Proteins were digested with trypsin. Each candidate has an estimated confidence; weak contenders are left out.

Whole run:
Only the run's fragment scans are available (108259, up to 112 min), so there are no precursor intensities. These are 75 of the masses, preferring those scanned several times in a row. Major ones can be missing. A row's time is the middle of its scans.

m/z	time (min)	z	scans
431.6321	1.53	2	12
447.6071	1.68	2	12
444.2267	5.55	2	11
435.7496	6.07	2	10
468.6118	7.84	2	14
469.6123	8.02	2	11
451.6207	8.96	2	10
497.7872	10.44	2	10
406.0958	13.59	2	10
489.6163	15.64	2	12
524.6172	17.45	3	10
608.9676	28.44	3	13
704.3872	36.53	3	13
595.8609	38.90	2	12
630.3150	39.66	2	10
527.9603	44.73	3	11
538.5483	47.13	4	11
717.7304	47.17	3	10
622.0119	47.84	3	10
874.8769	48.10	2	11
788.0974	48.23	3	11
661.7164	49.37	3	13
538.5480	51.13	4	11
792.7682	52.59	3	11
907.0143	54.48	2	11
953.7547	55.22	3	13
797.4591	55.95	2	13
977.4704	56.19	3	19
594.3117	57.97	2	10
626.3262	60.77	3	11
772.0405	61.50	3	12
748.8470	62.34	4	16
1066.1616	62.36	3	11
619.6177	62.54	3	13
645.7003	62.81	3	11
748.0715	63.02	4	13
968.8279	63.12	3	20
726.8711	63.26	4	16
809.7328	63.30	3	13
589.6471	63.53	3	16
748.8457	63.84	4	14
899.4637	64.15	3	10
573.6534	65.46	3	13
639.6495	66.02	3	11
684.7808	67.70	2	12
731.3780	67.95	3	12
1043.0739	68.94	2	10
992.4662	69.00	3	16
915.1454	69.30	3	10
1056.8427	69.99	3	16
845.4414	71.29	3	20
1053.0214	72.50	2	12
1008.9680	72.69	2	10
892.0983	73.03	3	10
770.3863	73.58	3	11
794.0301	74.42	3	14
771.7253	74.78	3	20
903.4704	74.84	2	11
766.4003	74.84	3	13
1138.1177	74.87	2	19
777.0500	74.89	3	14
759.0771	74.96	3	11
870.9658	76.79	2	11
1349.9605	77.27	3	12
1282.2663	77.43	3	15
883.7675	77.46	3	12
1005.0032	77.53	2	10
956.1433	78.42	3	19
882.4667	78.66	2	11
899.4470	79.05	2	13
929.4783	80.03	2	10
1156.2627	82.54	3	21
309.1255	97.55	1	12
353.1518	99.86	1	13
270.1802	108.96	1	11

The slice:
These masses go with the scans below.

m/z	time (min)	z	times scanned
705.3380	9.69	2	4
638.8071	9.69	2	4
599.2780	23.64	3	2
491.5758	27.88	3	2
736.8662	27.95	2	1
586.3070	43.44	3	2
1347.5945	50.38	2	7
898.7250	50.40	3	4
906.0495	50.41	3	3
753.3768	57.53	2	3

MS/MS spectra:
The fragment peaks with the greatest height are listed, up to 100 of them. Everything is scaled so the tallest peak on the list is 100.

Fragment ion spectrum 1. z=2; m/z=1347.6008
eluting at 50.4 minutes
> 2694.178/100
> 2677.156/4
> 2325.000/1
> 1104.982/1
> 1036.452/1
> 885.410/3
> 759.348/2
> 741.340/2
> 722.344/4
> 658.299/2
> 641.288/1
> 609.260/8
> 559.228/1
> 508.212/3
Leading candidate: VDGVDTATNYANNGGSSWYITSNC(+57.02)K
Confidence in the match: 0.90
Fragment ions:
- y4, 508.212
- y5, 609.260
- b7, 658.299
- y6, 722.344
- b8-H2O, 741.340
- b8, 759.348
- y7, 885.410
- b10, 1036.452
- y20²⁺, 1104.982

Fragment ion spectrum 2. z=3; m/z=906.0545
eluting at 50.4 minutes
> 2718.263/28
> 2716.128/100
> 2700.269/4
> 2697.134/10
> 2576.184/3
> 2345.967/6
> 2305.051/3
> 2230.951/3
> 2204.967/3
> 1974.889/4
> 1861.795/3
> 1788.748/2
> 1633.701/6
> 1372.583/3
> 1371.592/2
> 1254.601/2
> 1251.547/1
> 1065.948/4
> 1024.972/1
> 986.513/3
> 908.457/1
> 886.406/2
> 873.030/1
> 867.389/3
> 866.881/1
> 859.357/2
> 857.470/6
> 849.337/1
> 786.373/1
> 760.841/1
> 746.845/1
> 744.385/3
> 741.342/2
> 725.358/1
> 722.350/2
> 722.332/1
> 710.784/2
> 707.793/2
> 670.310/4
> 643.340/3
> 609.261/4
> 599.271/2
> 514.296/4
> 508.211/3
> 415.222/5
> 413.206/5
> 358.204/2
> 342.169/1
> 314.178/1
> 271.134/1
Leading candidate: VDGVDTATNYANNGGSSWYITSNC(+57.02)K plus a sodium ion in place of a proton (+21.982 Da), site not determined
Confidence in the match: 0.40
Fragment ions:
- b5, 508.211
- b6, 609.261
- y6, 722.350
- y7-H2O, 867.389
- y23²⁺, 1251.547
- y21, 2345.967

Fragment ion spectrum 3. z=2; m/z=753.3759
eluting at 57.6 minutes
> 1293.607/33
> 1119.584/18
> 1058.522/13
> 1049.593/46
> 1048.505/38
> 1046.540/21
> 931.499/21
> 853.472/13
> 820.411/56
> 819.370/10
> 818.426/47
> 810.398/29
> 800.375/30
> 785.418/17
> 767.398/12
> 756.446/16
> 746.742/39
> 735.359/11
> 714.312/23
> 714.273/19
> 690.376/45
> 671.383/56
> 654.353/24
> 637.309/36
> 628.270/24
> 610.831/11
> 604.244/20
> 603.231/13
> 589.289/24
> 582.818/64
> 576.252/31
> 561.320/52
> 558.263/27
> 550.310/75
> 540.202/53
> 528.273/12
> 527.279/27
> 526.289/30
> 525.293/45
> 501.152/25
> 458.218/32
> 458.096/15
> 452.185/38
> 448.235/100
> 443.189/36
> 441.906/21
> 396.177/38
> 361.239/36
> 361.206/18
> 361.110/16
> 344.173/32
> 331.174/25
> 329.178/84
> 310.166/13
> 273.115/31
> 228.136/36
Leading candidate: TLNMDLEQLSDVK
Confidence in the match: 0.99
Fragment ions:
- b3, 329.178
- y3-NH3, 344.173
- y3, 361.206
- b4-NH3, 443.189
- y4, 448.235
- y5, 561.320
- y10²⁺, 589.289
- y11-H2O²⁺, 637.309
- y6-H2O, 671.383
- y7, 818.426
- y8, 931.499
- y9, 1046.540
- b9, 1058.522

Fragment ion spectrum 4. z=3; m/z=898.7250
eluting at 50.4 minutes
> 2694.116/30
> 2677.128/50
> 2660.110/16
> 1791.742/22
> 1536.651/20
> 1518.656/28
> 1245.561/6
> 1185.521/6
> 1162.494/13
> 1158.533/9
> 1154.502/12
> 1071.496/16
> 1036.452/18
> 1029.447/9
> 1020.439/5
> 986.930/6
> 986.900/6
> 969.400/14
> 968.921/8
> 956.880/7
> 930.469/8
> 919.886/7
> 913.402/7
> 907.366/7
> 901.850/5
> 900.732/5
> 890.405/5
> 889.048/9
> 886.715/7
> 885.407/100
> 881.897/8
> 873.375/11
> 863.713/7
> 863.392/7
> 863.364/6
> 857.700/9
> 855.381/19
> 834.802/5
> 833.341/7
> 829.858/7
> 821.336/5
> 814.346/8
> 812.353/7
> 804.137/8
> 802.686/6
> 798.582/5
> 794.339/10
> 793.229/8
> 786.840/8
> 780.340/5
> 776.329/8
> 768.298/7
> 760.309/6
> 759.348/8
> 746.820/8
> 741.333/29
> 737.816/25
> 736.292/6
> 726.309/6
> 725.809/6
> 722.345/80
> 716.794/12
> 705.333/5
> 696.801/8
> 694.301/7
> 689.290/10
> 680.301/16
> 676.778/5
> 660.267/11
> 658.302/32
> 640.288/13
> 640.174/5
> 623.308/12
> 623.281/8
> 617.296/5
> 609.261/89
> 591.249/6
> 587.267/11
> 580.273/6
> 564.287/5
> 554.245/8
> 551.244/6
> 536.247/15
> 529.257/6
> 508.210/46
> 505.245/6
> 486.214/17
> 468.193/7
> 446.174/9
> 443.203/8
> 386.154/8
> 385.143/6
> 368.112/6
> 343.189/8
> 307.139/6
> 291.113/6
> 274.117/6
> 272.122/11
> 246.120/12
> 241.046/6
The same neutral mass as scan 1, at another charge and at about the same time. The peaks in common include scan 1's b7, b8, b10, y4, y5, y6 and y7.
Leading candidate: VDGVDTATNYANNGGSSWYITSNC(+57.02)K
Confidence in the match: 0.99
Fragment ions:
- internal SW-CO, 246.120
- b3, 272.122
- internal SW, 274.117
- y2, 307.139
- y7²⁺, 443.203
- b5, 486.214
- y4, 508.210
- y8²⁺, 536.247
- b6, 587.267
- y5-H2O, 591.249
- y5, 609.261
- y10²⁺, 623.281
- b7-H2O, 640.288
- b7, 658.302
- y12²⁺, 680.301
- y6, 722.345
- b8-H2O, 741.333
- b8, 759.348
- y14²⁺, 794.339
- y15-NH3²⁺, 821.336
- y15²⁺, 829.858
- b9-H2O, 855.381
- b9, 873.375
- y7, 885.407
- b10, 1036.452
- y8, 1071.496
- y9, 1158.533
- y21²⁺, 1162.494
- y10, 1245.561
- b16-H2O, 1518.656
- b16, 1536.651
- b18-H2O, 1791.742

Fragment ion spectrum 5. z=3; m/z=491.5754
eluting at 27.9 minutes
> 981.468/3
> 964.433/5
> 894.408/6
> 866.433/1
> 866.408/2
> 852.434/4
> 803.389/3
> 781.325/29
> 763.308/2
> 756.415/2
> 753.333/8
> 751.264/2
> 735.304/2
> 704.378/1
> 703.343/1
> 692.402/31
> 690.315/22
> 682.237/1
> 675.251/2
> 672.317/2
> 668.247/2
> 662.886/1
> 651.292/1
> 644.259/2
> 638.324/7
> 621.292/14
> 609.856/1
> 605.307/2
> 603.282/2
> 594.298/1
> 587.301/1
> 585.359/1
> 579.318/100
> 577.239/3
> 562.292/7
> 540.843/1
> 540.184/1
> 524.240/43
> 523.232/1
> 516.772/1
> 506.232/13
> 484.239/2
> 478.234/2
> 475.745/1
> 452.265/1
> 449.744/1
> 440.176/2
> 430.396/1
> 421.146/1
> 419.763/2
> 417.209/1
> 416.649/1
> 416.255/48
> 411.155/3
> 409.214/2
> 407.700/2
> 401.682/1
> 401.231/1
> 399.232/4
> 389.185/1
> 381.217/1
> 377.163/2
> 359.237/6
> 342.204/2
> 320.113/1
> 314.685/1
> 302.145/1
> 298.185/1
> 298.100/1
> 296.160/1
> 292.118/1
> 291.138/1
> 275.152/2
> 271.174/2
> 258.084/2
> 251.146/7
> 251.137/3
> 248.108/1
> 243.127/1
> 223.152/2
Leading candidate: LHTGDPC(+57.02)IYGAIR
Confidence in the match: 0.98
Fragment ions:
- a2, 223.152
- b2, 251.146
- y2-NH3, 271.174
- b6-H2O²⁺, 302.145
- y3, 359.237
- a4, 381.217
- y4-NH3, 399.232
- b4, 409.214
- internal HTGD, 411.155
- y4, 416.255
- b5-H2O, 506.232
- b5, 524.240
- y5-NH3, 562.292
- y5, 579.318
- b6-H2O, 603.282
- b6, 621.292
- y6, 692.402
- b7-H2O, 763.308
- b7, 781.325
- y7, 852.434
- a8, 866.408
- b8, 894.408

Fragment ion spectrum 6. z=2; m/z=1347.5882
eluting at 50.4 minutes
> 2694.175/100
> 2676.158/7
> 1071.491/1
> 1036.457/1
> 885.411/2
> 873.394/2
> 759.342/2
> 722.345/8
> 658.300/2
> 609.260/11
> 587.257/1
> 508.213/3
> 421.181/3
The same neutral mass as scan 4, at another charge and at about the same time. Recurring here: scan 4's b8, b9, b10, y4, y5, y6, y7 and y8.
Leading candidate: VDGVDTATNYANNGGSSWYITSNC(+57.02)K
Confidence in the match: 0.90
Fragment ions:
- y3, 421.181
- y4, 508.213
- b6, 587.257
- y5, 609.260
- b7, 658.300
- y6, 722.345
- b8, 759.342
- b9, 873.394
- y7, 885.411
- b10, 1036.457
- y8, 1071.491

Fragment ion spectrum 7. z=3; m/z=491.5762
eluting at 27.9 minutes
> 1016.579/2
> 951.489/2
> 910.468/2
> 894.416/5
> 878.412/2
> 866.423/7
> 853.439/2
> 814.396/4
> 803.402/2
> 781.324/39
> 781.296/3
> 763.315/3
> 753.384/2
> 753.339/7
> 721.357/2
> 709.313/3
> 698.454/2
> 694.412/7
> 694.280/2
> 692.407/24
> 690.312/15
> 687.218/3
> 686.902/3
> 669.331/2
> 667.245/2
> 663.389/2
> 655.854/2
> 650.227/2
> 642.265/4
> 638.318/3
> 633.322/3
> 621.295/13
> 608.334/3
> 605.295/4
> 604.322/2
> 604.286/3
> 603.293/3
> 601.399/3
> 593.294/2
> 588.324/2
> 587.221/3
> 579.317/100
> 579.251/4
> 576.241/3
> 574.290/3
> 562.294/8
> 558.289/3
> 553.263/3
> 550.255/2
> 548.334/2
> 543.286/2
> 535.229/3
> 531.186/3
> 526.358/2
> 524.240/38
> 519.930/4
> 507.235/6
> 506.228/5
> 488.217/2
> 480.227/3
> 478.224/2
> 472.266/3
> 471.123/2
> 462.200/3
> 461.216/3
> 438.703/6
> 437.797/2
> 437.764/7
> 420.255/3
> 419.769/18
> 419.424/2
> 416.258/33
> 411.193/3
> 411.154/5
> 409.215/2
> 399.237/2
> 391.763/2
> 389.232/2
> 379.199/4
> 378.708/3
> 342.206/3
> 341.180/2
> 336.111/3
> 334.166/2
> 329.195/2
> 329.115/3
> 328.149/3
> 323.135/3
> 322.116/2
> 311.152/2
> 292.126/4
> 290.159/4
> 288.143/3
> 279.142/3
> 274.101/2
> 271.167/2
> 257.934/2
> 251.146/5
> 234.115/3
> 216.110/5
The same precursor as scan 5 and at about the same time. The peaks in common include scan 5's b4, b5, b6, b7, b8, y4, y5 and y6.
Leading candidate: LHTGDPC(+57.02)IYGAIR
Confidence in the match: 0.98
Fragment ions:
- b2, 251.146
- internal TGD, 274.101
- y5²⁺, 290.159
- internal YGA, 292.126
- b6²⁺, 311.152
- y3-NH3, 342.206
- y4-NH3, 399.237
- b4, 409.215
- y4, 416.258
- b8-H2O²⁺, 438.703
- b5-H2O, 506.228
- b5, 524.240
- y5-NH3, 562.294
- y5, 579.317
- b6-H2O, 603.293
- b6, 621.295
- y6, 692.407
- b7-H2O, 763.315
- b7, 781.324
- b8, 894.416

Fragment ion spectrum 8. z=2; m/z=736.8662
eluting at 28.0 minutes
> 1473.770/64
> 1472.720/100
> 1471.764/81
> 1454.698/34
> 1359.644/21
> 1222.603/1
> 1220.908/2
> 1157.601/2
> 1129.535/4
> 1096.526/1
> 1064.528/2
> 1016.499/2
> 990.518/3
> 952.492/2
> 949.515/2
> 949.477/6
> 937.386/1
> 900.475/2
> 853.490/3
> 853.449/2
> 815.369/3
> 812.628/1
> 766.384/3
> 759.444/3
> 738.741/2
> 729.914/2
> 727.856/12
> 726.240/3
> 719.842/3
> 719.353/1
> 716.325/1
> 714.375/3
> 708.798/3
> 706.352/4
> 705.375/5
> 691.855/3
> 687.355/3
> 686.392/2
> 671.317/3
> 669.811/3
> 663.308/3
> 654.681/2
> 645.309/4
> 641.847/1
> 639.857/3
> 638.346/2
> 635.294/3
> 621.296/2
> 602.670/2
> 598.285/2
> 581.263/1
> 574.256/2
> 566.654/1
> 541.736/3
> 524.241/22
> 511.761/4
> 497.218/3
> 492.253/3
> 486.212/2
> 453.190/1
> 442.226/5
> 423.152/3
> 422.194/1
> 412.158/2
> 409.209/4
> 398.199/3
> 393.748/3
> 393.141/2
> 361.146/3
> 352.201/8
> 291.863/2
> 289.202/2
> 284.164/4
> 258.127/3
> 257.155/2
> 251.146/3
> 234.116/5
The same neutral mass as scan 7, at another charge and at about the same time. Recurring here: that scan's b2, b5 and b6.
Leading candidate: LHTGDPC(+57.02)IYGAIR
Confidence in the match: 0.95
Fragment ions:
- b2, 251.146
- b3, 352.201
- b5, 524.241
- b6, 621.296
- y12-H2O²⁺, 671.317
- precursor-H2O²⁺, 727.856
- y8, 949.477
- y9, 1064.528
- y11, 1222.603
- y12, 1359.644
- precursor, 1472.720

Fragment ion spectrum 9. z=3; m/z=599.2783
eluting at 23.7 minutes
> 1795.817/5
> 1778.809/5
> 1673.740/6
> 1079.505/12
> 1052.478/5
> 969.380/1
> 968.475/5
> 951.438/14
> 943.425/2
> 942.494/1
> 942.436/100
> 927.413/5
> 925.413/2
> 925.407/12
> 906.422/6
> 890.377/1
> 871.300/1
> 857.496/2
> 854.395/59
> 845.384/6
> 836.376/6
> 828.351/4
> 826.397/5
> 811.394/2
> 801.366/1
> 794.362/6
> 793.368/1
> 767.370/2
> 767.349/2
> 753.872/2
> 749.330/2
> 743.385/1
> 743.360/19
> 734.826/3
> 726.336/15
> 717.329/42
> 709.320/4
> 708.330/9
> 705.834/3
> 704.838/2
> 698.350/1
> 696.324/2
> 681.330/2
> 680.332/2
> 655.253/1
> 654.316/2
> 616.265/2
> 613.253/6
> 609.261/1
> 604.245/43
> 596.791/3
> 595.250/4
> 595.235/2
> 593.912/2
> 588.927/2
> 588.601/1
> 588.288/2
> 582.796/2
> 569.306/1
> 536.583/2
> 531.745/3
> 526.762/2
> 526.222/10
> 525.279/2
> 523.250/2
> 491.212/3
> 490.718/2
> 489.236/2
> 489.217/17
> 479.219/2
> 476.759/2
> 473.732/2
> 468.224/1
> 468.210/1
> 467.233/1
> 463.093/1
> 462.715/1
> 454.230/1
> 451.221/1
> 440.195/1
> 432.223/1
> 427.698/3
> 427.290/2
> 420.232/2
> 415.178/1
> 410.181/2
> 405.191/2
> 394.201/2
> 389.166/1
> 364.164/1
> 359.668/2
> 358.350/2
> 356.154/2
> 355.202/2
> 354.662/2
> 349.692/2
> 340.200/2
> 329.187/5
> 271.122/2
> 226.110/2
Leading candidate: SSDVHSLQPQLDC(+57.02)GPR
Confidence in the match: 0.99
Fragment ions:
- y3, 329.187
- b7-H2O²⁺, 354.662
- b4, 389.166
- b8²⁺, 427.698
- internal PQLD, 454.230
- y8-H2O²⁺, 462.715
- y4, 489.217
- b5, 526.222
- b10-NH3²⁺, 531.745
- b11-NH3²⁺, 588.288
- b6-H2O, 595.250
- b11²⁺, 596.791
- y5, 604.245
- b6, 613.253
- b12²⁺, 654.316
- b7-H2O, 708.330
- y6, 717.329
- b7, 726.336
- y13²⁺, 753.872
- y14²⁺, 811.394
- a8, 826.397
- y7-NH3, 828.351
- b8-H2O, 836.376
- y7, 845.384
- b8, 854.395
- y8-NH3, 925.413
- y8, 942.436
- b9, 951.438
- y9-H2O, 1052.478
- b10, 1079.505
- precursor, 1795.817

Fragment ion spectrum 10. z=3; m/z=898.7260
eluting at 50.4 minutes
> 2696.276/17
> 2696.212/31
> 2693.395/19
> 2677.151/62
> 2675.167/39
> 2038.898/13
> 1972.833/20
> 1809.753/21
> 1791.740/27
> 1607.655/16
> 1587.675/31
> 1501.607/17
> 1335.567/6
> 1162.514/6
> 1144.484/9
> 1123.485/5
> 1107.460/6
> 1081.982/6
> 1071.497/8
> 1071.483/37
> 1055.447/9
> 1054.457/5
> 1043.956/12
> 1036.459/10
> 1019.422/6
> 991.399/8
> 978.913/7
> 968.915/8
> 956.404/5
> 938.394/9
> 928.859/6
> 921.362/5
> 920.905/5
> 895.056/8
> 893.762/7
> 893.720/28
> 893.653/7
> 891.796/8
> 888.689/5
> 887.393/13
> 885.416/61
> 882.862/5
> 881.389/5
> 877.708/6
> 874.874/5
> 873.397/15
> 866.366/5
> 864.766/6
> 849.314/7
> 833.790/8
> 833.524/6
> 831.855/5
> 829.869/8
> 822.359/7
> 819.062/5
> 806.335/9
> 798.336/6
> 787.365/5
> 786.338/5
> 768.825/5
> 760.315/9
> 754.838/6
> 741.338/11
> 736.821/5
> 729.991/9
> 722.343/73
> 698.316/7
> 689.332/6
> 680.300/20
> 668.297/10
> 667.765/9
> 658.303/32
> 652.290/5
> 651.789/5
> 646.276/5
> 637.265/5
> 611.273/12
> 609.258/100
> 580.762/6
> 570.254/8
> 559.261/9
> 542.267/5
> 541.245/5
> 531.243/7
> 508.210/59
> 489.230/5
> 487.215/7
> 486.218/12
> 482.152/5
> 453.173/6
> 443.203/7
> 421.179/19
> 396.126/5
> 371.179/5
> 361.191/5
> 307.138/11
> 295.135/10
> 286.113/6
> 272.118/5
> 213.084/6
The same precursor as scan 4 and at about the same time. Recurring here: scan 4's y5, y6, y7, y7²⁺, y8, y12²⁺, y15²⁺ and y21²⁺.
Leading candidate: VDGVDTATNYANNGGSSWYITSNC(+57.02)K
Confidence in the match: 0.99
Fragment ions:
- internal NNG, 286.113
- y2, 307.138
- y3, 421.179
- y7²⁺, 443.203
- b5, 486.218
- y4, 508.210
- y5, 609.258
- y11²⁺, 651.789
- y11²⁺+i, 652.290
- b7, 658.303
- y12²⁺, 680.300
- y6, 722.343
- b8-H2O, 741.338
- y15²⁺, 829.869
- b9, 873.397
- y7, 885.416
- b10-NH3, 1019.422
- b10, 1036.459
- y19²⁺, 1054.457
- y8, 1071.497
- y21²⁺, 1162.514
- b13, 1335.567
- y14, 1587.675
- b18-H2O, 1791.740
- b18, 1809.753
- b19, 1972.833

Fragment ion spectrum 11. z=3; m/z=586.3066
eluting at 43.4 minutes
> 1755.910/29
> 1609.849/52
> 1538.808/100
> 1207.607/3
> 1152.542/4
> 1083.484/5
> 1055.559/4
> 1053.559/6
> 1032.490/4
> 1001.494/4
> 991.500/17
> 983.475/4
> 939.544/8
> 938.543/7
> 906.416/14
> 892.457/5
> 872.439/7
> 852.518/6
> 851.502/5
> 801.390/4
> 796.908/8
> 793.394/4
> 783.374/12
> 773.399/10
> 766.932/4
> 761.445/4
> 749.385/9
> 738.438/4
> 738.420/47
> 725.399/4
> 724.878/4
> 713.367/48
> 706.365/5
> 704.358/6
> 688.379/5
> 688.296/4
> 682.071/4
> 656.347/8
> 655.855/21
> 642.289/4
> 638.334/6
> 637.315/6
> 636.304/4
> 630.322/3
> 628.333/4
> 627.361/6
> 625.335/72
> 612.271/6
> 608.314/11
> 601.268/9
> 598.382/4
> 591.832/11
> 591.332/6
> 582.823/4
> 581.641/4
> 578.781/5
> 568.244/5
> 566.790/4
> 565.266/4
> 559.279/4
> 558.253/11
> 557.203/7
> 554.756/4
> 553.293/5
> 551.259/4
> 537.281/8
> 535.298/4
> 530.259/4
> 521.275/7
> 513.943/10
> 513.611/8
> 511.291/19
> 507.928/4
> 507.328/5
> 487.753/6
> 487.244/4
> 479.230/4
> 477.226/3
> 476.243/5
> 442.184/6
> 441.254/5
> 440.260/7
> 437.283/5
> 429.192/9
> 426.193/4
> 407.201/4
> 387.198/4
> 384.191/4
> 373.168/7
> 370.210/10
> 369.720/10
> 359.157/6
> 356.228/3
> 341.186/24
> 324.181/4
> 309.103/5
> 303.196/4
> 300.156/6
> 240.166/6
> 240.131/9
Leading candidate: FALDEKDSIINAVHGK
Confidence in the match: 0.99
Fragment ions:
- internal ALD, 300.156
- y3, 341.186
- y7²⁺, 369.720
- internal DEK, 373.168
- internal ALDE, 429.192
- y4, 440.260
- y5, 511.291
- y14³⁺, 513.611
- y14³⁺+i, 513.943
- b5-H2O, 558.253
- b10²⁺, 566.790
- y11-NH3²⁺, 582.823
- y11²⁺, 591.332
- y6-NH3, 608.314
- y6, 625.335
- y12²⁺, 655.855
- b6, 704.358
- y13²⁺, 713.367
- y7, 738.420
- b15-H2O²⁺, 796.908
- y8, 851.502
- b8, 906.416
- y9, 938.543
- y9+i, 939.544
- b9-H2O, 1001.494
- y10, 1053.559
- y14, 1538.808
- y15, 1609.849

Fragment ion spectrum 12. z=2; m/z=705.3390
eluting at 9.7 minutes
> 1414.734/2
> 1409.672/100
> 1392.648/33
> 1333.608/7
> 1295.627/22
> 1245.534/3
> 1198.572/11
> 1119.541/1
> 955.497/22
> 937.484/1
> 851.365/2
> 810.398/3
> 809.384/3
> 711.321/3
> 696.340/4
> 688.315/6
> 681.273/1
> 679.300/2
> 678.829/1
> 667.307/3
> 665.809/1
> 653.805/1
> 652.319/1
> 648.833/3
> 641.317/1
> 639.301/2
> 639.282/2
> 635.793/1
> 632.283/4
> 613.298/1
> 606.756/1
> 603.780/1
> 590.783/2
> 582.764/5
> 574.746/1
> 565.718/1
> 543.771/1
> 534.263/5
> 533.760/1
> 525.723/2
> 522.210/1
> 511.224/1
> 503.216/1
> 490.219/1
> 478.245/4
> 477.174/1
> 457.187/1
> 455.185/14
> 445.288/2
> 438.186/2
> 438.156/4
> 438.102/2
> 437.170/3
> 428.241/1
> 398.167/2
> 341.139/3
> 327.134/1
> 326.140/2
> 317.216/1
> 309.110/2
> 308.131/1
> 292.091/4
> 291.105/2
Leading candidate: NPNEPEFHQAVK
Confidence in the match: 0.99
Fragment ions:
- b3-H2O, 308.131
- y3, 317.216
- b3, 326.140
- internal PNE, 341.139
- y4-NH3, 428.241
- b4-H2O, 437.170
- b4-NH3, 438.156
- b4, 455.185
- y8²⁺, 478.245
- internal PEFH, 511.224
- y9-H2O²⁺, 533.760
- y9-NH3²⁺, 534.263
- b10²⁺, 582.764
- y10-H2O²⁺, 590.783
- b11²⁺, 632.283
- internal PEFHQ, 639.282
- y11-H2O²⁺, 639.301
- b6, 681.273
- precursor-H2O²⁺, 696.340
- y8-H2O, 937.484
- y8, 955.497
- y10, 1198.572
- b11-H2O, 1245.534
- y11, 1295.627
- precursor, 1409.672

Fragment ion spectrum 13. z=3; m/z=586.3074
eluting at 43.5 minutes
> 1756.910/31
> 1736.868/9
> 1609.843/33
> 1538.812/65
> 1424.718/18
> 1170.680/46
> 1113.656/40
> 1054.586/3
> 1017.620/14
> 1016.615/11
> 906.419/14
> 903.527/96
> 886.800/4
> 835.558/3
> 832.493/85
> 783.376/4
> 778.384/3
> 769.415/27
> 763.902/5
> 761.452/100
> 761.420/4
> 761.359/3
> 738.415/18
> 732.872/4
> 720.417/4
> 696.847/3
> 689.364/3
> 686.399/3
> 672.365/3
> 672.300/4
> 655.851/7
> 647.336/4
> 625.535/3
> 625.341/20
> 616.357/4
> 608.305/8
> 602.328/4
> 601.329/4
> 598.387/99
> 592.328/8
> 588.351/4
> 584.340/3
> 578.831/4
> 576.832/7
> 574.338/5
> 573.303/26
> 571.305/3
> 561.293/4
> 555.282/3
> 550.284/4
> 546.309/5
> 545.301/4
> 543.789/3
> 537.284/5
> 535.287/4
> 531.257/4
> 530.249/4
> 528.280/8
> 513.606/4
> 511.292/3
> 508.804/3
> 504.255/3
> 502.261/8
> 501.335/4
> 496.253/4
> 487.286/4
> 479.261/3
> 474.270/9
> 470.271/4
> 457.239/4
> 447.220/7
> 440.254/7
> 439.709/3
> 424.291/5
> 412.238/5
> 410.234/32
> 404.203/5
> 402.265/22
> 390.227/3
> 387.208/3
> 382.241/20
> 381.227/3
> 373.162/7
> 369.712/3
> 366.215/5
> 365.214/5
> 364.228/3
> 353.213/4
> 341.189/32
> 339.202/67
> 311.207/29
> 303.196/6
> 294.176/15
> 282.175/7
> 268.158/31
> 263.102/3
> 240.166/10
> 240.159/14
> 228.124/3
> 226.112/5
Same precursor as scan 11 and at about the same time. Recurring here: that scan's y5, y6, y7, y7²⁺, y12²⁺, y14, y14³⁺ and y15.
Leading candidate: FALDEKDSIINAVHGK
Confidence in the match: 0.99
Fragment ions:
- y3, 341.189
- y7²⁺, 369.712
- y4, 440.254
- b4, 447.220
- y5, 511.292
- y14³⁺, 513.606
- y15³⁺, 537.284
- y6-NH3, 608.305
- y6, 625.341
- y12-NH3²⁺, 647.336
- y12²⁺, 655.851
- y7, 738.415
- b8, 906.419
- y14, 1538.812
- y15, 1609.843
- precursor, 1756.910

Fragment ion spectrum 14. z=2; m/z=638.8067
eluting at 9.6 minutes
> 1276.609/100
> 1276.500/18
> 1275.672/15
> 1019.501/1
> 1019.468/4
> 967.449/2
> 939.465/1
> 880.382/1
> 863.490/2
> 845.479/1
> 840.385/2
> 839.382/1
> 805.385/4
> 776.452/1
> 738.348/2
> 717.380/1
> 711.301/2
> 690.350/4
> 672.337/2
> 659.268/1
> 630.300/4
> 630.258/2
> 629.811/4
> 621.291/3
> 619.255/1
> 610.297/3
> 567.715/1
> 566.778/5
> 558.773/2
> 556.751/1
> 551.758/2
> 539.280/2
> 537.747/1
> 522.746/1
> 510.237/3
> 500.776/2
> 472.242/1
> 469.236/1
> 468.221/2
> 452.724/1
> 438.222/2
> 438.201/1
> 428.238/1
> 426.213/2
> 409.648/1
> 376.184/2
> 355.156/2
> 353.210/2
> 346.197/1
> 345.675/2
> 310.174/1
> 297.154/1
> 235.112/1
Leading candidate: GSIDIDHTQYK
Confidence in the match: 0.95
Fragment ions:
- y2, 310.174
- b4-H2O, 355.156
- y7²⁺, 452.724
- y8²⁺, 510.237
- y4, 539.280
- b10-H2O²⁺, 556.751
- y9²⁺, 566.778
- y10²⁺, 610.297
- precursor-H2O²⁺, 629.811
- precursor-NH3²⁺, 630.300
- b7, 738.348
- b8, 839.382
- b9, 967.449
- y8, 1019.468
- precursor, 1276.609

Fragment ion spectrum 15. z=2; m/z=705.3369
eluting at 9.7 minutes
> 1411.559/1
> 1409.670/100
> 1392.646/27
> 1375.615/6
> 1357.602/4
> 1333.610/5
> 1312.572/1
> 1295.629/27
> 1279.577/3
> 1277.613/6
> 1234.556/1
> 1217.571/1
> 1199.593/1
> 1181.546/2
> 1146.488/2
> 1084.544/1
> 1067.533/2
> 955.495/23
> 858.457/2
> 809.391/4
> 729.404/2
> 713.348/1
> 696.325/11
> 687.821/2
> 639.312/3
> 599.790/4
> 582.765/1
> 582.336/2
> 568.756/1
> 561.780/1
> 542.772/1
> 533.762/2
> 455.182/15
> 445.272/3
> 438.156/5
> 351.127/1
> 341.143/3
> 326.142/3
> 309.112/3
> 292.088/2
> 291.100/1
Same precursor as scan 12 and at about the same time. The peaks in common include scan 12's b3, b4, b10²⁺, y8 and y11.
Leading candidate: NPNEPEFHQAVK
Confidence in the match: 0.99
Fragment ions:
- b3, 326.142
- internal PNE, 341.143
- b4-NH3, 438.156
- y4, 445.272
- b4, 455.182
- y9-H2O²⁺, 533.762
- y9²⁺, 542.772
- y5, 582.336
- b10²⁺, 582.765
- y10²⁺, 599.790
- y11-H2O²⁺, 639.312
- precursor-H2O²⁺, 696.325
- y6, 729.404
- y7, 858.457
- y8, 955.495
- y9-NH3, 1067.533
- y9, 1084.544
- b10-H2O, 1146.488
- y10-NH3, 1181.546
- y11-H2O, 1277.613
- y11, 1295.629
- precursor, 1409.670

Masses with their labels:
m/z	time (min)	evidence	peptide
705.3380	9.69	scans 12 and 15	NPNEPEFHQAVK
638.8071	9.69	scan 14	GSIDIDHTQYK
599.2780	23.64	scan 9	SSDVHSLQPQLDC(+57.02)GPR
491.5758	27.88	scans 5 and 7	LHTGDPC(+57.02)IYGAIR
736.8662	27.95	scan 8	LHTGDPC(+57.02)IYGAIR
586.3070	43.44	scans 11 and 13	FALDEKDSIINAVHGK
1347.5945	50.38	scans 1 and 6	VDGVDTATNYANNGGSSWYITSNC(+57.02)K
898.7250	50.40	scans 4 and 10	VDGVDTATNYANNGGSSWYITSNC(+57.02)K
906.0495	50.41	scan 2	VDGVDTATNYANNGGSSWYITSNC(+57.02)K and a sodium ion in place of a proton (+21.982 Da), position not fixed by the fragments (only a guess)
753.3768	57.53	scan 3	TLNMDLEQLSDVK